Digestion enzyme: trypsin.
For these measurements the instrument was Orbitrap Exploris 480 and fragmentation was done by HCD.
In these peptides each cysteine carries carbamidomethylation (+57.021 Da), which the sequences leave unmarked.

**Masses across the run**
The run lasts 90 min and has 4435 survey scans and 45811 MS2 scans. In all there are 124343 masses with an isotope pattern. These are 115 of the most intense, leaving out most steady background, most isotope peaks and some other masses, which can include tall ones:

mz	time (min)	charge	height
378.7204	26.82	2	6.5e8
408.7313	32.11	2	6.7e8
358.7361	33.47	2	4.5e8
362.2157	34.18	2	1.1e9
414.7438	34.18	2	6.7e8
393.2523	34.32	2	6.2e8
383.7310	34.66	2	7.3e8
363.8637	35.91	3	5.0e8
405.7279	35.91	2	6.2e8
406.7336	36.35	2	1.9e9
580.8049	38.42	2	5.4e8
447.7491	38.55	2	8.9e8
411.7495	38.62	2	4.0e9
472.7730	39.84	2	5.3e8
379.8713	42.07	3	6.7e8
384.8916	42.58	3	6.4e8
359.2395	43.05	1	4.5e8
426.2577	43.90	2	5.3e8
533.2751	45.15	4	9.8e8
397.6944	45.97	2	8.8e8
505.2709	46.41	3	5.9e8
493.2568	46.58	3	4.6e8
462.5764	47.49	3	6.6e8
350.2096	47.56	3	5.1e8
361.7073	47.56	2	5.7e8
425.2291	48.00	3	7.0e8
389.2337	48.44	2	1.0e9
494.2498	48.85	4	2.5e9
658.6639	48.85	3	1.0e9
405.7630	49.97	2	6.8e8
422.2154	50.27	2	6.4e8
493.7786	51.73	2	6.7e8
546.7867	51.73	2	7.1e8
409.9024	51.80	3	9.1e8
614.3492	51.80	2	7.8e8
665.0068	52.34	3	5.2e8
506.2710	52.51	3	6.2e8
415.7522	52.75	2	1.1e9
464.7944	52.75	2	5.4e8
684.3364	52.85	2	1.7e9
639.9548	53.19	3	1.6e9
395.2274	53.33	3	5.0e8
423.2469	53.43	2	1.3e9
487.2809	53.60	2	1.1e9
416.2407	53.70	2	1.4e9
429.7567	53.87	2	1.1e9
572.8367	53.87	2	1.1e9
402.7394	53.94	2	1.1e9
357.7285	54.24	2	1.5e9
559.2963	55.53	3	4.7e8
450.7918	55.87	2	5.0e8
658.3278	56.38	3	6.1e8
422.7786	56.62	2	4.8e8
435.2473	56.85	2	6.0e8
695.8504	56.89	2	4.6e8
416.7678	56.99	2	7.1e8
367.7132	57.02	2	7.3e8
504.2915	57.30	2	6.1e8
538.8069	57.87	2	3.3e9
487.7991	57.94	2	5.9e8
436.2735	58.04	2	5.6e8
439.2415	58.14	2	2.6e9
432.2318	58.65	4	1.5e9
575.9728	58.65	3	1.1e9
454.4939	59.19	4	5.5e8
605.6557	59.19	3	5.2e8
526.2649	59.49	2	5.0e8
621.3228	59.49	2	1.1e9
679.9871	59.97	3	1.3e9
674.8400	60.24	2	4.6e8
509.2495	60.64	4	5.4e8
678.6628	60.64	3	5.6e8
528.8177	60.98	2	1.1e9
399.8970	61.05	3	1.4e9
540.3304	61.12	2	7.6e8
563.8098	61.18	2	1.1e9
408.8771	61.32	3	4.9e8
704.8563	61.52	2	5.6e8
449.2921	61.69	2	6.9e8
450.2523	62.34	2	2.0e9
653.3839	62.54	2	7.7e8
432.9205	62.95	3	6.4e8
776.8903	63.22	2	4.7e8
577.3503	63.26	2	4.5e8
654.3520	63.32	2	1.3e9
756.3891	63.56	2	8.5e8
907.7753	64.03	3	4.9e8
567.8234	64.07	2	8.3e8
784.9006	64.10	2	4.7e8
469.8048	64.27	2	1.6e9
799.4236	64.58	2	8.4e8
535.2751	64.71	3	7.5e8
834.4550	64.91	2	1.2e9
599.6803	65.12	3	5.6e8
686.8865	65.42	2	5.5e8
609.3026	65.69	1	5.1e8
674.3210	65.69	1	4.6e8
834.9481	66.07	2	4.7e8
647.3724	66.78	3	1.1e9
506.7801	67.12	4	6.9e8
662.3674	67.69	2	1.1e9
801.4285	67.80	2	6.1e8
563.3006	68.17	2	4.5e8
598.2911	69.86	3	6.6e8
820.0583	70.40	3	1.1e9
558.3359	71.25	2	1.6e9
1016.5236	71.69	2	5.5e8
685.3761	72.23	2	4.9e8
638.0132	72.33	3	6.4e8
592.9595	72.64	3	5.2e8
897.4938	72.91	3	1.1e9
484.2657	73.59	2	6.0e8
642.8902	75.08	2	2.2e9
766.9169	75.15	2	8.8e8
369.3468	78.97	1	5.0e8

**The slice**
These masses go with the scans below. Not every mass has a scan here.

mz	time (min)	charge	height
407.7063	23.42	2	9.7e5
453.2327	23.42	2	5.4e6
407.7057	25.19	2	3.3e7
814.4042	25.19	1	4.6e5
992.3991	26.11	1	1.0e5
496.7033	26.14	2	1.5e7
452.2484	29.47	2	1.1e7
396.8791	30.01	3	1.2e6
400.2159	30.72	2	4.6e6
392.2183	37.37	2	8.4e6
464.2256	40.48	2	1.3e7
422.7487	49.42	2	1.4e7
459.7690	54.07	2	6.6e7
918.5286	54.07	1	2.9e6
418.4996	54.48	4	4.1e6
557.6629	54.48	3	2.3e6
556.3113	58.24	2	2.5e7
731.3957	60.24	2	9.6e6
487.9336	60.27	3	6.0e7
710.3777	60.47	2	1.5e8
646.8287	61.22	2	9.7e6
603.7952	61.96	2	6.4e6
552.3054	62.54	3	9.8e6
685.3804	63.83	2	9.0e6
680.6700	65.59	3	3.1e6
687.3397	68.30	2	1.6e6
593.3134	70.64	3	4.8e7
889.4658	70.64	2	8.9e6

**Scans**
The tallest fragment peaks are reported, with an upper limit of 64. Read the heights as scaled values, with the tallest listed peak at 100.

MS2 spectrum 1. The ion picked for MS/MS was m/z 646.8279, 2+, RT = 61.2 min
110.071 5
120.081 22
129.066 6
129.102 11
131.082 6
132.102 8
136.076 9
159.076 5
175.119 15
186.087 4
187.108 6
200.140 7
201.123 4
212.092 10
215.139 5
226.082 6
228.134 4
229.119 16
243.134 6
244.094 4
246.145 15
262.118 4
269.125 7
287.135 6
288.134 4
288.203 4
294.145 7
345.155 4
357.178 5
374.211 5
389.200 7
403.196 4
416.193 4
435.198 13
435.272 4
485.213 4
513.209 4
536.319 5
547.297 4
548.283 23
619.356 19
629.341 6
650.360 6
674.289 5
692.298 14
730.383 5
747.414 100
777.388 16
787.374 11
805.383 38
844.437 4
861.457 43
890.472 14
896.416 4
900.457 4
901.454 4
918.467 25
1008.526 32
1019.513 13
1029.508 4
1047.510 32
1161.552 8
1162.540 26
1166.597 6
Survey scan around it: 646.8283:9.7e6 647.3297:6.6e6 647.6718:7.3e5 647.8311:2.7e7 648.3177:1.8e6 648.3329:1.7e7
Top hit: EYRENLLENI
Match confidence: 99%
Ion assignments:
132.102,y(1)
246.145,y(2)
844.437,y(7)
692.298,b(5)
805.383,b(6)
403.196,b(6)++
918.467,b(7)
1047.510,b(8)
1161.552,b(9)
228.134,y(2)-H2O
229.119,y(2)-NH3
357.178,y(3)-H2O
674.289,b(5)-H2O
787.374,b(6)-H2O
900.457,b(7)-H2O
1029.508,b(8)-H2O
777.388,a(6)
890.472,a(7)
1019.513,a(8)
136.076,imm. Y
901.454,b(7)-H2O 13C

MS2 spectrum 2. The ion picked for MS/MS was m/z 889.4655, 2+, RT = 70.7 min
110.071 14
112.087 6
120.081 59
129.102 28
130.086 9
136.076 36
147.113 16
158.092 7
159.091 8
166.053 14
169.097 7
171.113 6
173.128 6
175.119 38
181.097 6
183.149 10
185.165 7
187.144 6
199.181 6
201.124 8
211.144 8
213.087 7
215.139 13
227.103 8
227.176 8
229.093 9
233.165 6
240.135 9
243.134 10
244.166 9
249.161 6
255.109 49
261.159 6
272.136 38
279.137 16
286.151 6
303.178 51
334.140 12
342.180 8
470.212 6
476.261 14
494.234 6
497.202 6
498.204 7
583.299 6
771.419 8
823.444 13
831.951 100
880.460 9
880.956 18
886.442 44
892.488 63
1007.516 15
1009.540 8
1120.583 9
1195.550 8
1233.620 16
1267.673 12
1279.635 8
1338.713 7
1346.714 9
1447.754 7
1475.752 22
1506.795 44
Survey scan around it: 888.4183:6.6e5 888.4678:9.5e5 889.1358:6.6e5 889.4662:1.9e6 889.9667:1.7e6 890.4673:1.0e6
Top hit: DRPAAFLDSFLIEQR
Match confidence: 99%
Ion assignments:
175.119,y(1)
303.178,y(2)
892.488,y(7)
1007.516,y(8)
1267.673,y(10)
1338.713,y(11)
1506.795,y(13)
831.951,y(14)++
272.136,b(2)
771.419,b(7)
886.442,b(8)
1233.620,b(11)
1346.714,b(12)
1475.752,b(13)
158.092,y(1)-NH3
286.151,y(2)-NH3
823.444,y(14)-NH3++
255.109,b(2)-NH3
494.234,b(5)-NH3
1447.754,a(13)
880.460,parent-H2O++
880.956,parent-NH3++
169.097,internal PA
199.181,internal LI-CO
215.139,internal IE-CO
227.176,internal LI
233.165,internal FL-CO
240.135,internal PAA
243.134,internal IE
261.159,internal FL
112.087,imm. R-NH3
120.081,imm. F

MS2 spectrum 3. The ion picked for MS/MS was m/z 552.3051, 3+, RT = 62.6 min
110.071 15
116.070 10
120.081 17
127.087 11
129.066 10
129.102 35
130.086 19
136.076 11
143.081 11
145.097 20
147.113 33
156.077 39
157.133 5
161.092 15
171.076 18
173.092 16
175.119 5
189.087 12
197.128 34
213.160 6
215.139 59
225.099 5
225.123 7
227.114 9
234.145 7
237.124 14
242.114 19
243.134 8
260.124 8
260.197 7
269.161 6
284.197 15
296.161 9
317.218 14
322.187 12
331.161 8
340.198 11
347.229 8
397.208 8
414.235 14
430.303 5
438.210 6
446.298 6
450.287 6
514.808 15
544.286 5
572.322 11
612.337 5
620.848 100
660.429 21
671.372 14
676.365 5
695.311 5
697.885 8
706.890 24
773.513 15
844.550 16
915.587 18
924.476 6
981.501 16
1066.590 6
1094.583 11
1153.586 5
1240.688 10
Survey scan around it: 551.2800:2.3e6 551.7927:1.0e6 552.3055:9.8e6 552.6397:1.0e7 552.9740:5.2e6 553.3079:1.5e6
Top hit: EIATPDEAREILGLK
Match confidence: 99%
Ion assignments:
147.113,y(1)
260.197,y(2)
317.218,y(3)
430.303,y(4)
450.287,y(8)++
514.808,y(9)++
572.322,y(10)++
1240.688,y(11)
620.848,y(11)++
671.372,y(12)++
706.890,y(13)++
243.134,b(2)
129.102,y(1)-H2O
130.086,y(1)-NH3
612.337,y(11)-NH3++
697.885,y(13)-H2O++
225.123,b(2)-H2O
296.161,b(3)-H2O
397.208,b(4)-H2O
215.139,a(2)
284.197,internal ILG

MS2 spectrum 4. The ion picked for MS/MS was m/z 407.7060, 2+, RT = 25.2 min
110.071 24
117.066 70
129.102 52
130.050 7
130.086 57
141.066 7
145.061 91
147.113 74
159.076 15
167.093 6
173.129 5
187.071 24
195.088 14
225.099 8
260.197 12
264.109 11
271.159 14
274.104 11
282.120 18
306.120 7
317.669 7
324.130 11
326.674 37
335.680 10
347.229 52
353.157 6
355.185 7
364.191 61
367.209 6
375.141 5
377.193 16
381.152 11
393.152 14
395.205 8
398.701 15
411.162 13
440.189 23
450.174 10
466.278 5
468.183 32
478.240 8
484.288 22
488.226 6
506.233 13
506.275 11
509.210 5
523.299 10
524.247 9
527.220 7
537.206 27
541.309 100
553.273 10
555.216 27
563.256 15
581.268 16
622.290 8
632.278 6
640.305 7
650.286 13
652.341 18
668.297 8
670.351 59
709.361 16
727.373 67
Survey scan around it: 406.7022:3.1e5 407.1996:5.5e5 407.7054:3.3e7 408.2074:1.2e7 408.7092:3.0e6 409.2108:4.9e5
Top hit: SGEGHSIK
Match confidence: 99%
Ion assignments:
147.113,y(1)
260.197,y(2)
347.229,y(3)
484.288,y(4)
541.309,y(5)
271.159,y(5)++
670.351,y(6)
335.680,y(6)++
727.373,y(7)
364.191,y(7)++
145.061,b(2)
274.104,b(3)
468.183,b(5)
555.216,b(6)
668.297,b(7)
129.102,y(1)-H2O
130.086,y(1)-NH3
466.278,y(4)-H2O
523.299,y(5)-H2O
652.341,y(6)-H2O
326.674,y(6)-H2O++
709.361,y(7)-H2O
355.185,y(7)-H2O++
450.174,b(5)-H2O
537.206,b(6)-H2O
650.286,b(7)-H2O
117.066,a(2)
440.189,a(5)
527.220,a(6)
640.305,a(7)
398.701,parent-H2O++
159.076,internal GE-CO
167.093,internal GH-CO
187.071,internal GE
195.088,internal GH
225.099,internal HS
264.109,internal GHS-H2O
282.120,internal GHS
306.120,internal EGH-H2O
324.130,internal EGH
381.152,internal GEGH
395.205,internal GHSI
411.162,internal EGHS
110.071,imm. H

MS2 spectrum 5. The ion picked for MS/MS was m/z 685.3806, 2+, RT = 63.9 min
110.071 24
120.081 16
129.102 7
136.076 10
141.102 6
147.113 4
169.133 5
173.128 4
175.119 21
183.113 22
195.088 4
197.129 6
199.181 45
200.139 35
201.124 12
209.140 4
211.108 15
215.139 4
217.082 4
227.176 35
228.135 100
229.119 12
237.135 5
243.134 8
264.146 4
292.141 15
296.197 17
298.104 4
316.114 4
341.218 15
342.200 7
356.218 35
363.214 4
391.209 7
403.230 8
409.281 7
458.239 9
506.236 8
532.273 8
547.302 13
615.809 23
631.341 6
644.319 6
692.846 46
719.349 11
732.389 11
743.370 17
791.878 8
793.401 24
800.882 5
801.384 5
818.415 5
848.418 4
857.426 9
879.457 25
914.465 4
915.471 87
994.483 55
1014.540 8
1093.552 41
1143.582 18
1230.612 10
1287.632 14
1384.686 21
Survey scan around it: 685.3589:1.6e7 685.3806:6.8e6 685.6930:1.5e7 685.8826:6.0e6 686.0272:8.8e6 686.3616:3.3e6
Top hit: IIEVPVGDAMIGR
Match confidence: 99%
Ion assignments:
175.119,y(1)
547.302,y(5)
719.349,y(7)
818.415,y(8)
915.471,y(9)
458.239,y(9)++
1014.540,y(10)
1143.582,y(11)
227.176,b(2)
356.218,b(3)
644.319,y(6)-H2O
801.384,y(8)-NH3
199.181,a(2)
296.197,internal VPV
342.200,internal IEV
Further peaks fit a co-eluting peptide: INIIDTPGHVDFTVEVER/3 at m/z 685.36, with b(2) 228.135, b(3) 341.218, y(3) 403.230, y(4) 532.273, y(5) 631.341, y(6) 732.389, y(7) 879.457, y(8) 994.483, y(9) 1093.552, y(10) 1230.612, y(11) 1287.632, y(12) 1384.686

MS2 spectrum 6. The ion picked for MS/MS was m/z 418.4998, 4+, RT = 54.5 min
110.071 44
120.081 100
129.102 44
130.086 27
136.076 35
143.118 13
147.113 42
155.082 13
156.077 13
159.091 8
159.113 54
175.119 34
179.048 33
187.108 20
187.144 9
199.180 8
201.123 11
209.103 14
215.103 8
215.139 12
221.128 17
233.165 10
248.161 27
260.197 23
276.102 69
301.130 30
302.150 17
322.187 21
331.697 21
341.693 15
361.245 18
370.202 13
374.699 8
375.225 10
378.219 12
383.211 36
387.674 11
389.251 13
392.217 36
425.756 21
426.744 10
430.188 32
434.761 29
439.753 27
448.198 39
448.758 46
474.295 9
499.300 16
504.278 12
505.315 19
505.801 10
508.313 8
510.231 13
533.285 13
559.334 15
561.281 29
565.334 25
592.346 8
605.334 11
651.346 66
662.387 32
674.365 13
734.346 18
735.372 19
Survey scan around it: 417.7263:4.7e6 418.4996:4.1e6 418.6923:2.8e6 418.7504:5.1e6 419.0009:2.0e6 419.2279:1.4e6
Top hit: KRPYHTIIPGFLTK
Match confidence: 99%
Ion assignments:
147.113,y(1)
248.161,y(2)
361.245,y(3)
508.313,y(4)
565.334,y(5)
662.387,y(6)
331.697,y(6)++
341.693,b(5)++
392.217,b(6)++
448.758,b(7)++
129.102,y(1)-H2O
130.086,y(1)-NH3
383.211,b(6)-H2O++
439.753,b(7)-H2O++
302.150,internal PGF
110.071,imm. H
120.081,imm. F
136.076,imm. Y

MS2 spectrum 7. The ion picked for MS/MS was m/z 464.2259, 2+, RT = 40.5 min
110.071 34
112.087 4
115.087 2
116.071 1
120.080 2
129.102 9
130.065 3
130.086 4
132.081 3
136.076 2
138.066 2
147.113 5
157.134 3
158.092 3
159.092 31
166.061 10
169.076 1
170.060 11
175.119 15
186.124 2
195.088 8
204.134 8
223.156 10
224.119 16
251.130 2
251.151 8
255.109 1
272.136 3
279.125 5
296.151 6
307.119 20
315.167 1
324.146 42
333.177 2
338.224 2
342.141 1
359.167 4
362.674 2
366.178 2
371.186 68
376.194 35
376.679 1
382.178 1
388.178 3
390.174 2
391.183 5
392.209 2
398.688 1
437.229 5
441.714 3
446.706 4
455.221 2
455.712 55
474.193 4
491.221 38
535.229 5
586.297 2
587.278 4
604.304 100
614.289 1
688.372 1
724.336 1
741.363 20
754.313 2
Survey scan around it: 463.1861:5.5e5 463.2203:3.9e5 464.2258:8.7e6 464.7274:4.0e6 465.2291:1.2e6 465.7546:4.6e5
Top hit: WHLDSNR
Match confidence: 99%
Ion assignments:
175.119,y(1)
376.194,y(3)
491.221,y(4)
604.304,y(5)
741.363,y(6)
371.186,y(6)++
324.146,b(2)
437.229,b(3)
158.092,y(1)-NH3
272.136,y(2)-NH3
359.167,y(3)-NH3
474.193,y(4)-NH3
586.297,y(5)-H2O
587.278,y(5)-NH3
724.336,y(6)-NH3
362.674,y(6)-NH3++
296.151,a(2)
455.221,parent-H2O++
455.712,parent-NH3++
223.156,internal HL-CO
251.151,internal HL
366.178,internal HLD
110.071,imm. H
112.087,imm. R-NH3
159.092,imm. W

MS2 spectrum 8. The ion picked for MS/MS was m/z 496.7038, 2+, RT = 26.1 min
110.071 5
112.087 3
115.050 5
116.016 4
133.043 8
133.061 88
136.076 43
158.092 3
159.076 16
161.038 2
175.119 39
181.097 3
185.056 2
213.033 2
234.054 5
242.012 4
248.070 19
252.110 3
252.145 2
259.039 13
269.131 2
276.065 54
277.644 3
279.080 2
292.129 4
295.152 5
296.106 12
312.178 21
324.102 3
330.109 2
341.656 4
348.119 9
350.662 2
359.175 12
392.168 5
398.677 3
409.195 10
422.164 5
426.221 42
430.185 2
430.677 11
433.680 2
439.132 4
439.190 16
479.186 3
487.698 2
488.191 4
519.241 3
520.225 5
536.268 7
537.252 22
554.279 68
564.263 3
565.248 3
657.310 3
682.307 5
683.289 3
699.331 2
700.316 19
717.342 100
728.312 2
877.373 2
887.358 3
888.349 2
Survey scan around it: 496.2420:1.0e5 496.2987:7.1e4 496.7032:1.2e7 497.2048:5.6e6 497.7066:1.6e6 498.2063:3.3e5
Top hit: DCYQNHR
Match confidence: 99%
Ion assignments:
175.119,y(1)
312.178,y(2)
426.221,y(3)
554.279,y(4)
277.644,y(4)++
717.342,y(5)
359.175,y(5)++
877.373,y(6)
439.190,y(6)++
276.065,b(2)
439.132,b(3)
158.092,y(1)-NH3
295.152,y(2)-NH3
409.195,y(3)-NH3
536.268,y(4)-H2O
537.252,y(4)-NH3
269.131,y(4)-NH3++
700.316,y(5)-NH3
350.662,y(5)-NH3++
430.677,y(6)-NH3++
248.070,a(2)
487.698,parent-H2O++
488.191,parent-NH3++
252.110,internal NH
292.129,internal YQ
296.106,internal CY-CO
324.102,internal CY
110.071,imm. H
112.087,imm. R-NH3
133.043,imm. C(cam)
136.076,imm. Y

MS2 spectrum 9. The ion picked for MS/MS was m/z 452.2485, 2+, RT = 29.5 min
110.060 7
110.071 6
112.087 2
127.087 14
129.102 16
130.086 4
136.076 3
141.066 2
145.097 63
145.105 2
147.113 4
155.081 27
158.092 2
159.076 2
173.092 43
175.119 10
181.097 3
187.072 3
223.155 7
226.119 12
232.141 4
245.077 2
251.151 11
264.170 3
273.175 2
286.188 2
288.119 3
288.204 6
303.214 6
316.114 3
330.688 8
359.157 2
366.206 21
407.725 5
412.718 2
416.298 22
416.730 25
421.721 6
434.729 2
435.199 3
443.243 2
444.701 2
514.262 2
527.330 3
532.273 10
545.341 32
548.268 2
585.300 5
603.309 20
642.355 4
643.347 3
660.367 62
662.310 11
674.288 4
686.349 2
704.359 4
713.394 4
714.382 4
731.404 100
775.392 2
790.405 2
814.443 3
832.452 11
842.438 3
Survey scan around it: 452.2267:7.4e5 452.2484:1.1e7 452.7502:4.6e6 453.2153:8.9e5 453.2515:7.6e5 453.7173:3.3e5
Top hit: ATADEIRK
Match confidence: 99%
Ion assignments:
147.113,y(1)
303.214,y(2)
416.298,y(3)
545.341,y(4)
273.175,y(4)++
660.367,y(5)
330.688,y(5)++
731.404,y(6)
366.206,y(6)++
832.452,y(7)
416.730,y(7)++
173.092,b(2)
359.157,b(4)
129.102,y(1)-H2O
130.086,y(1)-NH3
286.188,y(2)-NH3
527.330,y(4)-H2O
264.170,y(4)-H2O++
642.355,y(5)-H2O
643.347,y(5)-NH3
713.394,y(6)-H2O
714.382,y(6)-NH3
814.443,y(7)-H2O
407.725,y(7)-H2O++
155.081,b(2)-H2O
226.119,b(3)-H2O
145.097,a(2)
443.243,parent-H2O++
159.076,internal AD-CO
187.072,internal AD
245.077,internal DE
288.119,internal TAD
316.114,internal ADE
514.262,internal DEIR
112.087,imm. R-NH3

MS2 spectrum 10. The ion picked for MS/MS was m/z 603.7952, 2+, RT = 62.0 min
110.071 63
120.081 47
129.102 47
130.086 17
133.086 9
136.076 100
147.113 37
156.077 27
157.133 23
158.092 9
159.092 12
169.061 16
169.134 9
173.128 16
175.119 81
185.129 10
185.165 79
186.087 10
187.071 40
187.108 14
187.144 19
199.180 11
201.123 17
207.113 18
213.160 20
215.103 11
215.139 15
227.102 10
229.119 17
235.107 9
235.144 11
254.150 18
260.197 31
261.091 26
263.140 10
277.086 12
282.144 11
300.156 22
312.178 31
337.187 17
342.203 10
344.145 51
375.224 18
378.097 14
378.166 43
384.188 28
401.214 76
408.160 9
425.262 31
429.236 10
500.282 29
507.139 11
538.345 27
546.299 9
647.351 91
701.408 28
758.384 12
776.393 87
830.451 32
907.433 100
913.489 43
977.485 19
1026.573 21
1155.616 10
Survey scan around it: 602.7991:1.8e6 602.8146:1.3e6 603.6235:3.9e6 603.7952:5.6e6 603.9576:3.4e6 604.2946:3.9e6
Top hit: EGIMEFVPER
Match confidence: 99%
Ion assignments:
175.119,y(1)
401.214,y(3)
500.282,y(4)
647.351,y(5)
776.393,y(6)
907.433,y(7)
187.071,b(2)
300.156,b(3)
158.092,y(1)-NH3
384.188,y(3)-NH3
758.384,y(6)-H2O
169.061,b(2)-H2O
282.144,b(3)-H2O
408.160,internal MEF
120.081,imm. F
Further peaks fit a co-eluting peptide: IVDDM[+15.9949]ELM[+15.9949]EYLIHR/3 at m/z 603.62, with b(2) 213.160, y(2) 312.178, y(3) 425.262, y(4) 538.345, y(5) 701.408, y(6) 830.451, y(7) 977.485

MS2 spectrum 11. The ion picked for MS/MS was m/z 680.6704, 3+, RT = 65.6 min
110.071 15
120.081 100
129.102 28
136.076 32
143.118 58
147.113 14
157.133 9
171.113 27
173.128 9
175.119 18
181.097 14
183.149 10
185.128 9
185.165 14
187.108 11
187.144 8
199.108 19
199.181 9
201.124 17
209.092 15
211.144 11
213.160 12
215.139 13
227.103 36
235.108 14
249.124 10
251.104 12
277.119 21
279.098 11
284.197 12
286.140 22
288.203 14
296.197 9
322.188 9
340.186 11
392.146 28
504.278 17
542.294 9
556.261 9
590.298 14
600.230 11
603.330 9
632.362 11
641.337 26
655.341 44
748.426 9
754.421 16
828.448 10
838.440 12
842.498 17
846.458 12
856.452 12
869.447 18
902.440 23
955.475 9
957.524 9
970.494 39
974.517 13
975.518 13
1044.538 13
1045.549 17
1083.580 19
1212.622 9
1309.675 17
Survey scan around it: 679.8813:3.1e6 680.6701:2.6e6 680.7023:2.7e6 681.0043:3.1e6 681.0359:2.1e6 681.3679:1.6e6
Top hit: EPFEDLPEITDIHSEIR
Match confidence: 99%
Ion assignments:
175.119,y(1)
288.203,y(2)
504.278,y(4)
641.337,y(5)
754.421,y(6)
869.447,y(7)
970.494,y(8)
1083.580,y(9)
542.294,y(9)++
1212.622,y(10)
1309.675,y(11)
655.341,y(11)++
227.103,b(2)
209.092,b(2)-H2O
600.230,b(5)-H2O
199.108,a(2)
340.186,internal LPE
392.146,internal FED
556.261,internal PEITD
110.071,imm. H
120.081,imm. F

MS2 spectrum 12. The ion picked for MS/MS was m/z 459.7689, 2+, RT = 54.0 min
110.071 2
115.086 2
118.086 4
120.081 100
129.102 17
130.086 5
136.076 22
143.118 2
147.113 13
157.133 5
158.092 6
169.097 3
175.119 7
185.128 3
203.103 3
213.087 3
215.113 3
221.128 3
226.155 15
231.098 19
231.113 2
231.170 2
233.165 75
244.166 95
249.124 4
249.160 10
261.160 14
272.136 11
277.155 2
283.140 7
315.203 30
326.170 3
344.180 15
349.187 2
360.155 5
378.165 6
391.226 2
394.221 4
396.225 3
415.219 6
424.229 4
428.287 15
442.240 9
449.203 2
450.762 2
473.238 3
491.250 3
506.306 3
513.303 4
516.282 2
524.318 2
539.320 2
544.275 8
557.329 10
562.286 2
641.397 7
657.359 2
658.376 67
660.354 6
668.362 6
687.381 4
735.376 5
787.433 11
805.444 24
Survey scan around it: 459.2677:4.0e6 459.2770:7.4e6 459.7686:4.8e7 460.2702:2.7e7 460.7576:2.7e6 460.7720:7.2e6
Top hit: LFTEIAPK
Match confidence: 99%
Ion assignments:
147.113,y(1)
244.166,y(2)
315.203,y(3)
428.287,y(4)
557.329,y(5)
658.376,y(6)
805.444,y(7)
261.160,b(2)
491.250,b(4)
129.102,y(1)-H2O
130.086,y(1)-NH3
226.155,y(2)-H2O
539.320,y(5)-H2O
787.433,y(7)-H2O
394.221,y(7)-H2O++
473.238,b(4)-H2O
657.359,b(6)-H2O
233.165,a(2)
450.762,parent-H2O++
157.133,internal IA-CO
169.097,internal AP
185.128,internal IA
203.103,internal TE-CO
213.087,internal TE-H2O
221.128,internal FT-CO
231.098,internal TE
231.113,internal FT-H2O
249.124,internal FT
326.170,internal TEI-H2O
344.180,internal TEI
360.155,internal FTE-H2O
378.165,internal FTE
415.219,internal TEIA
120.081,imm. F

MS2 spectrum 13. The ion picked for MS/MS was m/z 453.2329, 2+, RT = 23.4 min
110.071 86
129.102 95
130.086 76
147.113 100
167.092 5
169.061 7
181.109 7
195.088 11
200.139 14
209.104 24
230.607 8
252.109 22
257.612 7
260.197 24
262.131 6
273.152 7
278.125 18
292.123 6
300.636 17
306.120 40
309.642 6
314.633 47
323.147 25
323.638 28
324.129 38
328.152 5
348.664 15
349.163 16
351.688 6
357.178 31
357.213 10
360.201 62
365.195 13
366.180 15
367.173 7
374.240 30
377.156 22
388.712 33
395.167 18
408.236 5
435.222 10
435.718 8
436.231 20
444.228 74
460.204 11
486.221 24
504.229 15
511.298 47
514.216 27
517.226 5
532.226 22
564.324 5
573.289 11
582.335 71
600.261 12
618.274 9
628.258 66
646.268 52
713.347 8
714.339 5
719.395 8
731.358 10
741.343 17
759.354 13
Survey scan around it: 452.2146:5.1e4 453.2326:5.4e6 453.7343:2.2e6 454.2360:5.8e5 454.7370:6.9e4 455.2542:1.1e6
Top hit: EGHAHNIK
Match confidence: 99%
Ion assignments:
147.113,y(1)
260.197,y(2)
374.240,y(3)
511.298,y(4)
582.335,y(5)
719.395,y(6)
360.201,y(6)++
388.712,y(7)++
324.129,b(3)
395.167,b(4)
532.226,b(5)
646.268,b(6)
323.638,b(6)++
759.354,b(7)
129.102,y(1)-H2O
130.086,y(1)-NH3
357.213,y(3)-NH3
351.688,y(6)-NH3++
169.061,b(2)-H2O
306.120,b(3)-H2O
377.156,b(4)-H2O
514.216,b(5)-H2O
257.612,b(5)-H2O++
628.258,b(6)-H2O
314.633,b(6)-H2O++
741.343,b(7)-H2O
367.173,a(4)
504.229,a(5)
618.274,a(6)
731.358,a(7)
444.228,parent-H2O++
167.092,internal GH-CO
181.109,internal HA-CO
195.088,internal GH
209.104,internal HA
252.109,internal HN
323.147,internal AHN
365.195,internal HNI
436.231,internal AHNI
460.204,internal HAHN
110.071,imm. H

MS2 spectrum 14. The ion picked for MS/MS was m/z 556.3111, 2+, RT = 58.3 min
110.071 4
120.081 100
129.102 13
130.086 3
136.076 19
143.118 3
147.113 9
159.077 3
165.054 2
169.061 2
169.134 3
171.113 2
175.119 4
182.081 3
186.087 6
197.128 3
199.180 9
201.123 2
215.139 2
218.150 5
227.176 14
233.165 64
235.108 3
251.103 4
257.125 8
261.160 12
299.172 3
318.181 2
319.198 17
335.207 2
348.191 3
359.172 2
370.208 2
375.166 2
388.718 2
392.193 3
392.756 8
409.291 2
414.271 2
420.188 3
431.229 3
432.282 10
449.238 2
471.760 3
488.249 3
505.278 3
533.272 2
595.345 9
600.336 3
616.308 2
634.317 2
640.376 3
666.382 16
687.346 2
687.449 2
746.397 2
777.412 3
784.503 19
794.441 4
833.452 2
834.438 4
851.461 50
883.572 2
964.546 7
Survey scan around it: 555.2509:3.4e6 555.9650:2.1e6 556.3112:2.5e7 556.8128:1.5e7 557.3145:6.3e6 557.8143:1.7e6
Top hit: FLGQAYLTAK
Match confidence: 99%
Ion assignments:
147.113,y(1)
218.150,y(2)
319.198,y(3)
432.282,y(4)
595.345,y(5)
666.382,y(6)
794.441,y(7)
851.461,y(8)
964.546,y(9)
261.160,b(2)
318.181,b(3)
129.102,y(1)-H2O
130.086,y(1)-NH3
201.123,y(2)-NH3
414.271,y(4)-H2O
777.412,y(7)-NH3
388.718,y(7)-H2O++
833.452,y(8)-H2O
834.438,y(8)-NH3
233.165,a(2)
143.118,internal LG-CO
171.113,internal LG
186.087,internal GQ
197.128,internal LT-H2O
215.139,internal LT
235.108,internal AY
257.125,internal GQA
299.172,internal LGQ
348.191,internal AYL
370.208,internal LGQA
420.188,internal GQAY
449.238,internal AYLT
120.081,imm. F
136.076,imm. Y

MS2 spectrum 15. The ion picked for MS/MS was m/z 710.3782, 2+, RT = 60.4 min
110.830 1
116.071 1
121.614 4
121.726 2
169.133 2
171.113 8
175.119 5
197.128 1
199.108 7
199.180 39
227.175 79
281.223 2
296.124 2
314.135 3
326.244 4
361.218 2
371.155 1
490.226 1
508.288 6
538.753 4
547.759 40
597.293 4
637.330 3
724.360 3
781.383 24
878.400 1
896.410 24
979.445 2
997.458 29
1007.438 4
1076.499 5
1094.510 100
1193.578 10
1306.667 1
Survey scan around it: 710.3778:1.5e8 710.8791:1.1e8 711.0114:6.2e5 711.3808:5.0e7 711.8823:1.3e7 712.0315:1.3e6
Top hit: ILVPTDGSEFSVR
Match confidence: 99%
Ion assignments:
175.119,y(1)
361.218,y(3)
508.288,y(4)
637.330,y(5)
724.360,y(6)
781.383,y(7)
896.410,y(8)
997.458,y(9)
1094.510,y(10)
547.759,y(10)++
1193.578,y(11)
597.293,y(11)++
1306.667,y(12)
227.175,b(2)
326.244,b(3)
878.400,y(8)-H2O
979.445,y(9)-H2O
490.226,y(9)-H2O++
1076.499,y(10)-H2O
538.753,y(10)-H2O++
199.180,a(2)
169.133,internal VP-CO
171.113,internal PT-CO
197.128,internal VP
199.108,internal PT
296.124,internal PTD-H2O
314.135,internal PTD
371.155,internal PTDG

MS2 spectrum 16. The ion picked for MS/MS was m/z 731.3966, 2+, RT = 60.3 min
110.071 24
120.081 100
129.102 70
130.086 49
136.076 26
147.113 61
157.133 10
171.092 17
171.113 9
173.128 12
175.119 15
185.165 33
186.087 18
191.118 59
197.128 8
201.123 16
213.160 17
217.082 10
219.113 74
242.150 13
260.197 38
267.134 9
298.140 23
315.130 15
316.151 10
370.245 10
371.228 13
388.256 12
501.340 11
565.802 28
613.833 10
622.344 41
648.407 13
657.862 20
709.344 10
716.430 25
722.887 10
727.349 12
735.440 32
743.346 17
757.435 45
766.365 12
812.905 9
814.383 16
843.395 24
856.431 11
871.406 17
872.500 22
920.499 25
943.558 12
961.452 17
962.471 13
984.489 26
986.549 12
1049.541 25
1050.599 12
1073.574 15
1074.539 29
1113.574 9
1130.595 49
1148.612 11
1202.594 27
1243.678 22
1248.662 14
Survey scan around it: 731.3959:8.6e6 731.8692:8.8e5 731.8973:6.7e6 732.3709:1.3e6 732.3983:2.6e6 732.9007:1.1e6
Top hit: FALGSNHSFLQLK
Match confidence: 99%
Ion assignments:
147.113,y(1)
260.197,y(2)
388.256,y(3)
501.340,y(4)
648.407,y(5)
735.440,y(6)
872.500,y(7)
986.549,y(8)
1073.574,y(9)
1130.595,y(10)
565.802,y(10)++
1243.678,y(11)
622.344,y(11)++
657.862,y(12)++
219.113,b(2)
727.349,b(7)
814.383,b(8)
961.452,b(9)
1074.539,b(10)
1202.594,b(11)
129.102,y(1)-H2O
130.086,y(1)-NH3
370.245,y(3)-H2O
371.228,y(3)-NH3
1113.574,y(10)-NH3
613.833,y(11)-NH3++
709.344,b(7)-H2O
191.118,a(2)
722.887,parent-NH3++
171.113,internal LG
242.150,internal LQ
110.071,imm. H
120.081,imm. F

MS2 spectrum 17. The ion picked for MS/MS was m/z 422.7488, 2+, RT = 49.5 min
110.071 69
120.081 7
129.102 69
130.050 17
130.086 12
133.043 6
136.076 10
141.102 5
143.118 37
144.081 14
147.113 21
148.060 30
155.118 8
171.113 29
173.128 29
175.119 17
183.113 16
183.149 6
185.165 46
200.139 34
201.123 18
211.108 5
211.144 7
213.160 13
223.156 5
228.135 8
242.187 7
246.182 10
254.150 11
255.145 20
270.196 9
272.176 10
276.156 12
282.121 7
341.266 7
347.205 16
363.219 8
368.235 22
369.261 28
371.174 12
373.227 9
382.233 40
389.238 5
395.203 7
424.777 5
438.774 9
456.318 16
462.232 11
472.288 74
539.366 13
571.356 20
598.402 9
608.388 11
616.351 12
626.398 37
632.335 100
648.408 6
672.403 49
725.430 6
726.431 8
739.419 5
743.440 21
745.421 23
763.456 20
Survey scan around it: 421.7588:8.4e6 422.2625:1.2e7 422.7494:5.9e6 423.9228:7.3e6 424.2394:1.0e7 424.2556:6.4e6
Top hit: VLGIDTAR
Match confidence: 98%
Ion assignments:
175.119,y(1)
347.205,y(3)
462.232,y(4)
632.335,y(6)
745.421,y(7)
213.160,b(2)
185.165,a(2)
242.187,a(3)

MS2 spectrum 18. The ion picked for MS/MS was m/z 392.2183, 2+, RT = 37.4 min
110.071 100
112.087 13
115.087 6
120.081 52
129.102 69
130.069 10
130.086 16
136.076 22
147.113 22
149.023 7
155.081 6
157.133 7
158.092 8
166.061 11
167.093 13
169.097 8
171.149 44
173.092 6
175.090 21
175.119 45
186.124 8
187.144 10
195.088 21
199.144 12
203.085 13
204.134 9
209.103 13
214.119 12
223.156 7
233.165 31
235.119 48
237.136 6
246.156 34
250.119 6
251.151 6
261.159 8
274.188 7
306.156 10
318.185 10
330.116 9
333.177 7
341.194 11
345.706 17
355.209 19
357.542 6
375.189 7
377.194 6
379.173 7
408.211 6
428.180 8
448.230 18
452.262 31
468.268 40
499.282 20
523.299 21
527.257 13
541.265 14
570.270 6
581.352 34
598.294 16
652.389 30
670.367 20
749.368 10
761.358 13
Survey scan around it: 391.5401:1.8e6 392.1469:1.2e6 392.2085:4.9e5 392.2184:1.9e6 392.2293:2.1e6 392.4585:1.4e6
Top hit: MAIGHVR
Match confidence: 95%
Ion assignments:
175.119,y(1)
274.188,y(2)
468.268,y(4)
581.352,y(5)
652.389,y(6)
203.085,b(2)
158.092,y(1)-NH3
318.185,y(6)-NH3++
175.090,a(2)
110.071,imm. H
112.087,imm. R-NH3
Further peaks fit a co-eluting peptide: VVVNYAGHGEK/3 at m/z 391.54, with y(1) 147.113, b(2) 199.144, y(3) 333.177, y(5) 527.257, y(6) 598.294, y(7) 761.358

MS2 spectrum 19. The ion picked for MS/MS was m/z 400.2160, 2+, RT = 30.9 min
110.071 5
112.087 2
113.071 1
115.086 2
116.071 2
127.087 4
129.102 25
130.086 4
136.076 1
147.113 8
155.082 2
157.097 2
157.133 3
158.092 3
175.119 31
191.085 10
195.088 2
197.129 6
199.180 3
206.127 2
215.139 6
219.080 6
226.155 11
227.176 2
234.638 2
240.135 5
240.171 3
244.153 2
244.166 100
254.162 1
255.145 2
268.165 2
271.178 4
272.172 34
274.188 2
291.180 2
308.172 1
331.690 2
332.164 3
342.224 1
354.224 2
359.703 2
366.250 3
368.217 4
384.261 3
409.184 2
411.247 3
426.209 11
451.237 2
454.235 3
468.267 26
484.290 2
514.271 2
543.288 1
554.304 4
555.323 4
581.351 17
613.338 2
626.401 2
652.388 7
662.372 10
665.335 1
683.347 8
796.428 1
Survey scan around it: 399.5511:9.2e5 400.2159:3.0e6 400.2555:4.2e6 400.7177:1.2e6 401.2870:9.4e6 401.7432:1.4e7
Against scan 18, this peptide measures about 16.00 Da heavier. Shared peaks include that scan's y(1), y(2), y(4), y(5) and y(6). Moved by the same mass: that scan's b(2) to 219.080.
Top hit: M[+15.9949]AIGHVR
Match confidence: 99%
Ion assignments:
175.119,y(1)
274.188,y(2)
411.247,y(3)
468.267,y(4)
234.638,y(4)++
581.351,y(5)
291.180,y(5)++
652.388,y(6)
219.080,b(2)
332.164,b(3)
158.092,y(1)-NH3
451.237,y(4)-NH3
155.082,b(2)-CH4SO
268.165,b(3)-CH4SO
191.085,a(2)
368.217,parent-CH4SO++
308.172,internal IGH
110.071,imm. H
112.087,imm. R-NH3

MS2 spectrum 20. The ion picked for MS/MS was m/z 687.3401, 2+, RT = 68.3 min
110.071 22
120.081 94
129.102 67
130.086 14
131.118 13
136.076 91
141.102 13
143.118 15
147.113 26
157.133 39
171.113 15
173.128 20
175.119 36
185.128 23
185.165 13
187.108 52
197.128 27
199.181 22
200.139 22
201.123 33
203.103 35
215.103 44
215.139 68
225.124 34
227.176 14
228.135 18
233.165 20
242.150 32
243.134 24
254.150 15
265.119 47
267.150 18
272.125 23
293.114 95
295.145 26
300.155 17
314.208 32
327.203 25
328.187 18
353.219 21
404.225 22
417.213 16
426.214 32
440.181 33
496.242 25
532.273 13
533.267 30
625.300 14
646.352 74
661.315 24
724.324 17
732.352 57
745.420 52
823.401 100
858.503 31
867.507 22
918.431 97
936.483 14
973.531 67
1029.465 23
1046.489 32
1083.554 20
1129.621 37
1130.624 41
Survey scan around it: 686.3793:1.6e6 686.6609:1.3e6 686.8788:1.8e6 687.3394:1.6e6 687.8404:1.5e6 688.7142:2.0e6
Top hit: DVLQWAEEVER
Match confidence: 99%
Ion assignments:
175.119,y(1)
532.273,y(4)
661.315,y(5)
732.352,y(6)
918.431,y(7)
1046.489,y(8)
215.103,b(2)
328.187,b(3)
1029.465,y(8)-NH3
625.300,b(5)-NH3
187.108,a(2)
Further peaks fit a co-eluting peptide: ELGVDLVIEATGR/2 at m/z 686.38, with b(2) 243.134, b(3) 300.155, y(4) 404.225, y(5) 533.267, y(6) 646.352, y(7) 745.420, y(8) 858.503, y(9) 973.531, y(11) 1129.621

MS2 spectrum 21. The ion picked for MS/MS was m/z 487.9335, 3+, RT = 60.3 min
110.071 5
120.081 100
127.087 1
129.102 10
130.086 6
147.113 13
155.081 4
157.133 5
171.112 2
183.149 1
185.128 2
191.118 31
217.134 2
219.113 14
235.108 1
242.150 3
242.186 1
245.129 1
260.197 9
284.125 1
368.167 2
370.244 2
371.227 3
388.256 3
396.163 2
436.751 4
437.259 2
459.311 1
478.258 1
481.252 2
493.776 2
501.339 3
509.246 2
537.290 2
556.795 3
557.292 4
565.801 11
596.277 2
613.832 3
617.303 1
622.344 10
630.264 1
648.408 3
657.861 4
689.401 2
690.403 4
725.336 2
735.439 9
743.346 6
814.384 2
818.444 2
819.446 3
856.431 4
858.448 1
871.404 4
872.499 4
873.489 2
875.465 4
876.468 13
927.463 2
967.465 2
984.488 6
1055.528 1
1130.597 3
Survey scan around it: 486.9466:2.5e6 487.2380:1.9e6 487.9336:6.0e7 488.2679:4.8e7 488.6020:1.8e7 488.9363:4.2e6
Same neutral mass as scan 16, in a different charge state and at about the same time. Shared peaks include scan 16's y(4), y(5), y(6), y(7), y(10), y(10)++, y(11)++ and y(12)++.
Top hit: FALGSNHSFLQLK
Match confidence: 99%
Ion assignments:
147.113,y(1)
260.197,y(2)
388.256,y(3)
501.339,y(4)
648.408,y(5)
735.439,y(6)
872.499,y(7)
436.751,y(7)++
493.776,y(8)++
537.290,y(9)++
1130.597,y(10)
565.801,y(10)++
622.344,y(11)++
657.861,y(12)++
219.113,b(2)
814.384,b(8)
129.102,y(1)-H2O
130.086,y(1)-NH3
242.186,y(2)-H2O
370.244,y(3)-H2O
371.227,y(3)-NH3
556.795,y(10)-H2O++
557.292,y(10)-NH3++
613.832,y(11)-NH3++
191.118,a(2)
157.133,internal AL-CO
171.112,internal LG
185.128,internal AL
235.108,internal SF
242.150,internal LQ
396.163,internal GSNH
110.071,imm. H
120.081,imm. F

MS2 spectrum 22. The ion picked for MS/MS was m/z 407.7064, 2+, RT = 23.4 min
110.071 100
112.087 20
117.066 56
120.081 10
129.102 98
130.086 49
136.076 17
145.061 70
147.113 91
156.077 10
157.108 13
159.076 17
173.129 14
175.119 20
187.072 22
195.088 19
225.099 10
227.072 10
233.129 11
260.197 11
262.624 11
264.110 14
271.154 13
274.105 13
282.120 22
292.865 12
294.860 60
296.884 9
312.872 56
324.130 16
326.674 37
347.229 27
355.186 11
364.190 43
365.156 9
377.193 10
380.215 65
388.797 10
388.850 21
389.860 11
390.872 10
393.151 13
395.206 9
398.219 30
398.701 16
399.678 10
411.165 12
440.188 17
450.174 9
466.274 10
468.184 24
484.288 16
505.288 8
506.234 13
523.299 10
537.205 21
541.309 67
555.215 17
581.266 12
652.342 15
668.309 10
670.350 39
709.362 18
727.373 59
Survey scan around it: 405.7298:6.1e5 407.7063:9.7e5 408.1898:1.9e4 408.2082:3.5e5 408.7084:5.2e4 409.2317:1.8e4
Same precursor as scan 4, but 2 min earlier. Shared peaks include that scan's y(1), y(2), y(3), y(4), y(5), y(6), y(7) and y(7)++.
Top hit: SGEGHSIK
Match confidence: 99%
Ion assignments:
147.113,y(1)
260.197,y(2)
347.229,y(3)
484.288,y(4)
541.309,y(5)
670.350,y(6)
727.373,y(7)
364.190,y(7)++
145.061,b(2)
274.105,b(3)
468.184,b(5)
555.215,b(6)
129.102,y(1)-H2O
130.086,y(1)-NH3
466.274,y(4)-H2O
523.299,y(5)-H2O
652.342,y(6)-H2O
326.674,y(6)-H2O++
709.362,y(7)-H2O
355.186,y(7)-H2O++
450.174,b(5)-H2O
537.205,b(6)-H2O
117.066,a(2)
440.188,a(5)
398.701,parent-H2O++
159.076,internal GE-CO
187.072,internal GE
195.088,internal GH
225.099,internal HS
264.110,internal GHS-H2O
282.120,internal GHS
324.130,internal EGH
395.206,internal GHSI
411.165,internal EGHS
110.071,imm. H

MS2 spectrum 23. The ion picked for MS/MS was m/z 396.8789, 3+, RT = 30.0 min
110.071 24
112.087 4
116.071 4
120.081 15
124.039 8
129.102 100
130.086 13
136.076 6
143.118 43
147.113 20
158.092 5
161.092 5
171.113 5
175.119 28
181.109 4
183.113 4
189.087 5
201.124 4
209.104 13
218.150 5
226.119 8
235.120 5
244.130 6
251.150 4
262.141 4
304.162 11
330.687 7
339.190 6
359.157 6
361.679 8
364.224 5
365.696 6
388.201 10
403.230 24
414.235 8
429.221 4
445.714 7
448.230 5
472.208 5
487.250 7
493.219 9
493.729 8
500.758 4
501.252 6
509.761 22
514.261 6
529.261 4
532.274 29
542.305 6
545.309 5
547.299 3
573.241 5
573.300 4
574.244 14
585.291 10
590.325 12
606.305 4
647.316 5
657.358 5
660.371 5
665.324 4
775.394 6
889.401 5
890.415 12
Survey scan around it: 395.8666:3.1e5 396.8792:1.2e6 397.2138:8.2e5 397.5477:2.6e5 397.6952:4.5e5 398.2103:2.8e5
Top hit: GLKDDKEVER
Match confidence: 99%
Ion assignments:
175.119,y(1)
304.162,y(2)
403.230,y(3)
532.274,y(4)
660.371,y(5)
330.687,y(5)++
775.394,y(6)
388.201,y(6)++
890.415,y(7)
445.714,y(7)++
509.761,y(8)++
171.113,b(2)
414.235,b(4)
529.261,b(5)
657.358,b(6)
158.092,y(1)-NH3
514.261,y(4)-H2O
500.758,y(8)-H2O++
501.252,y(8)-NH3++
143.118,a(2)
359.157,internal KDD
487.250,internal KDDK
112.087,imm. R-NH3

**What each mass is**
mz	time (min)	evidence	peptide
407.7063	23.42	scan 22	SGEGHSIK
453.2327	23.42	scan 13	EGHAHNIK
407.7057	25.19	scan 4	SGEGHSIK
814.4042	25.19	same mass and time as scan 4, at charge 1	SGEGHSIK
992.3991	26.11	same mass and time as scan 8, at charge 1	DCYQNHR
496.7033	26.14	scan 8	DCYQNHR
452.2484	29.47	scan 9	ATADEIRK
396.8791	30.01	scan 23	GLKDDKEVER
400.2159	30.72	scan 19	M[+15.9949]AIGHVR
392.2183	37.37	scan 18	MAIGHVR
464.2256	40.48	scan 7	WHLDSNR
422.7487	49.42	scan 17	VLGIDTAR
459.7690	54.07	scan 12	LFTEIAPK
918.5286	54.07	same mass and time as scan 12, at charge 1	LFTEIAPK
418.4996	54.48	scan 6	KRPYHTIIPGFLTK
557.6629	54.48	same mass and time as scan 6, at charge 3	KRPYHTIIPGFLTK
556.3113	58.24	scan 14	FLGQAYLTAK
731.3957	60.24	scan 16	FALGSNHSFLQLK
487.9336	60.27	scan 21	FALGSNHSFLQLK
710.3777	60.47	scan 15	ILVPTDGSEFSVR
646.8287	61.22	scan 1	EYRENLLENI
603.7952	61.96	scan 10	EGIMEFVPER
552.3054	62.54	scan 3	EIATPDEAREILGLK
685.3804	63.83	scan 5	IIEVPVGDAMIGR
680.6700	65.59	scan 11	EPFEDLPEITDIHSEIR
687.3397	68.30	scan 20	DVLQWAEEVER
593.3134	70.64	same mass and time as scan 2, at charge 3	DRPAAFLDSFLIEQR
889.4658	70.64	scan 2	DRPAAFLDSFLIEQR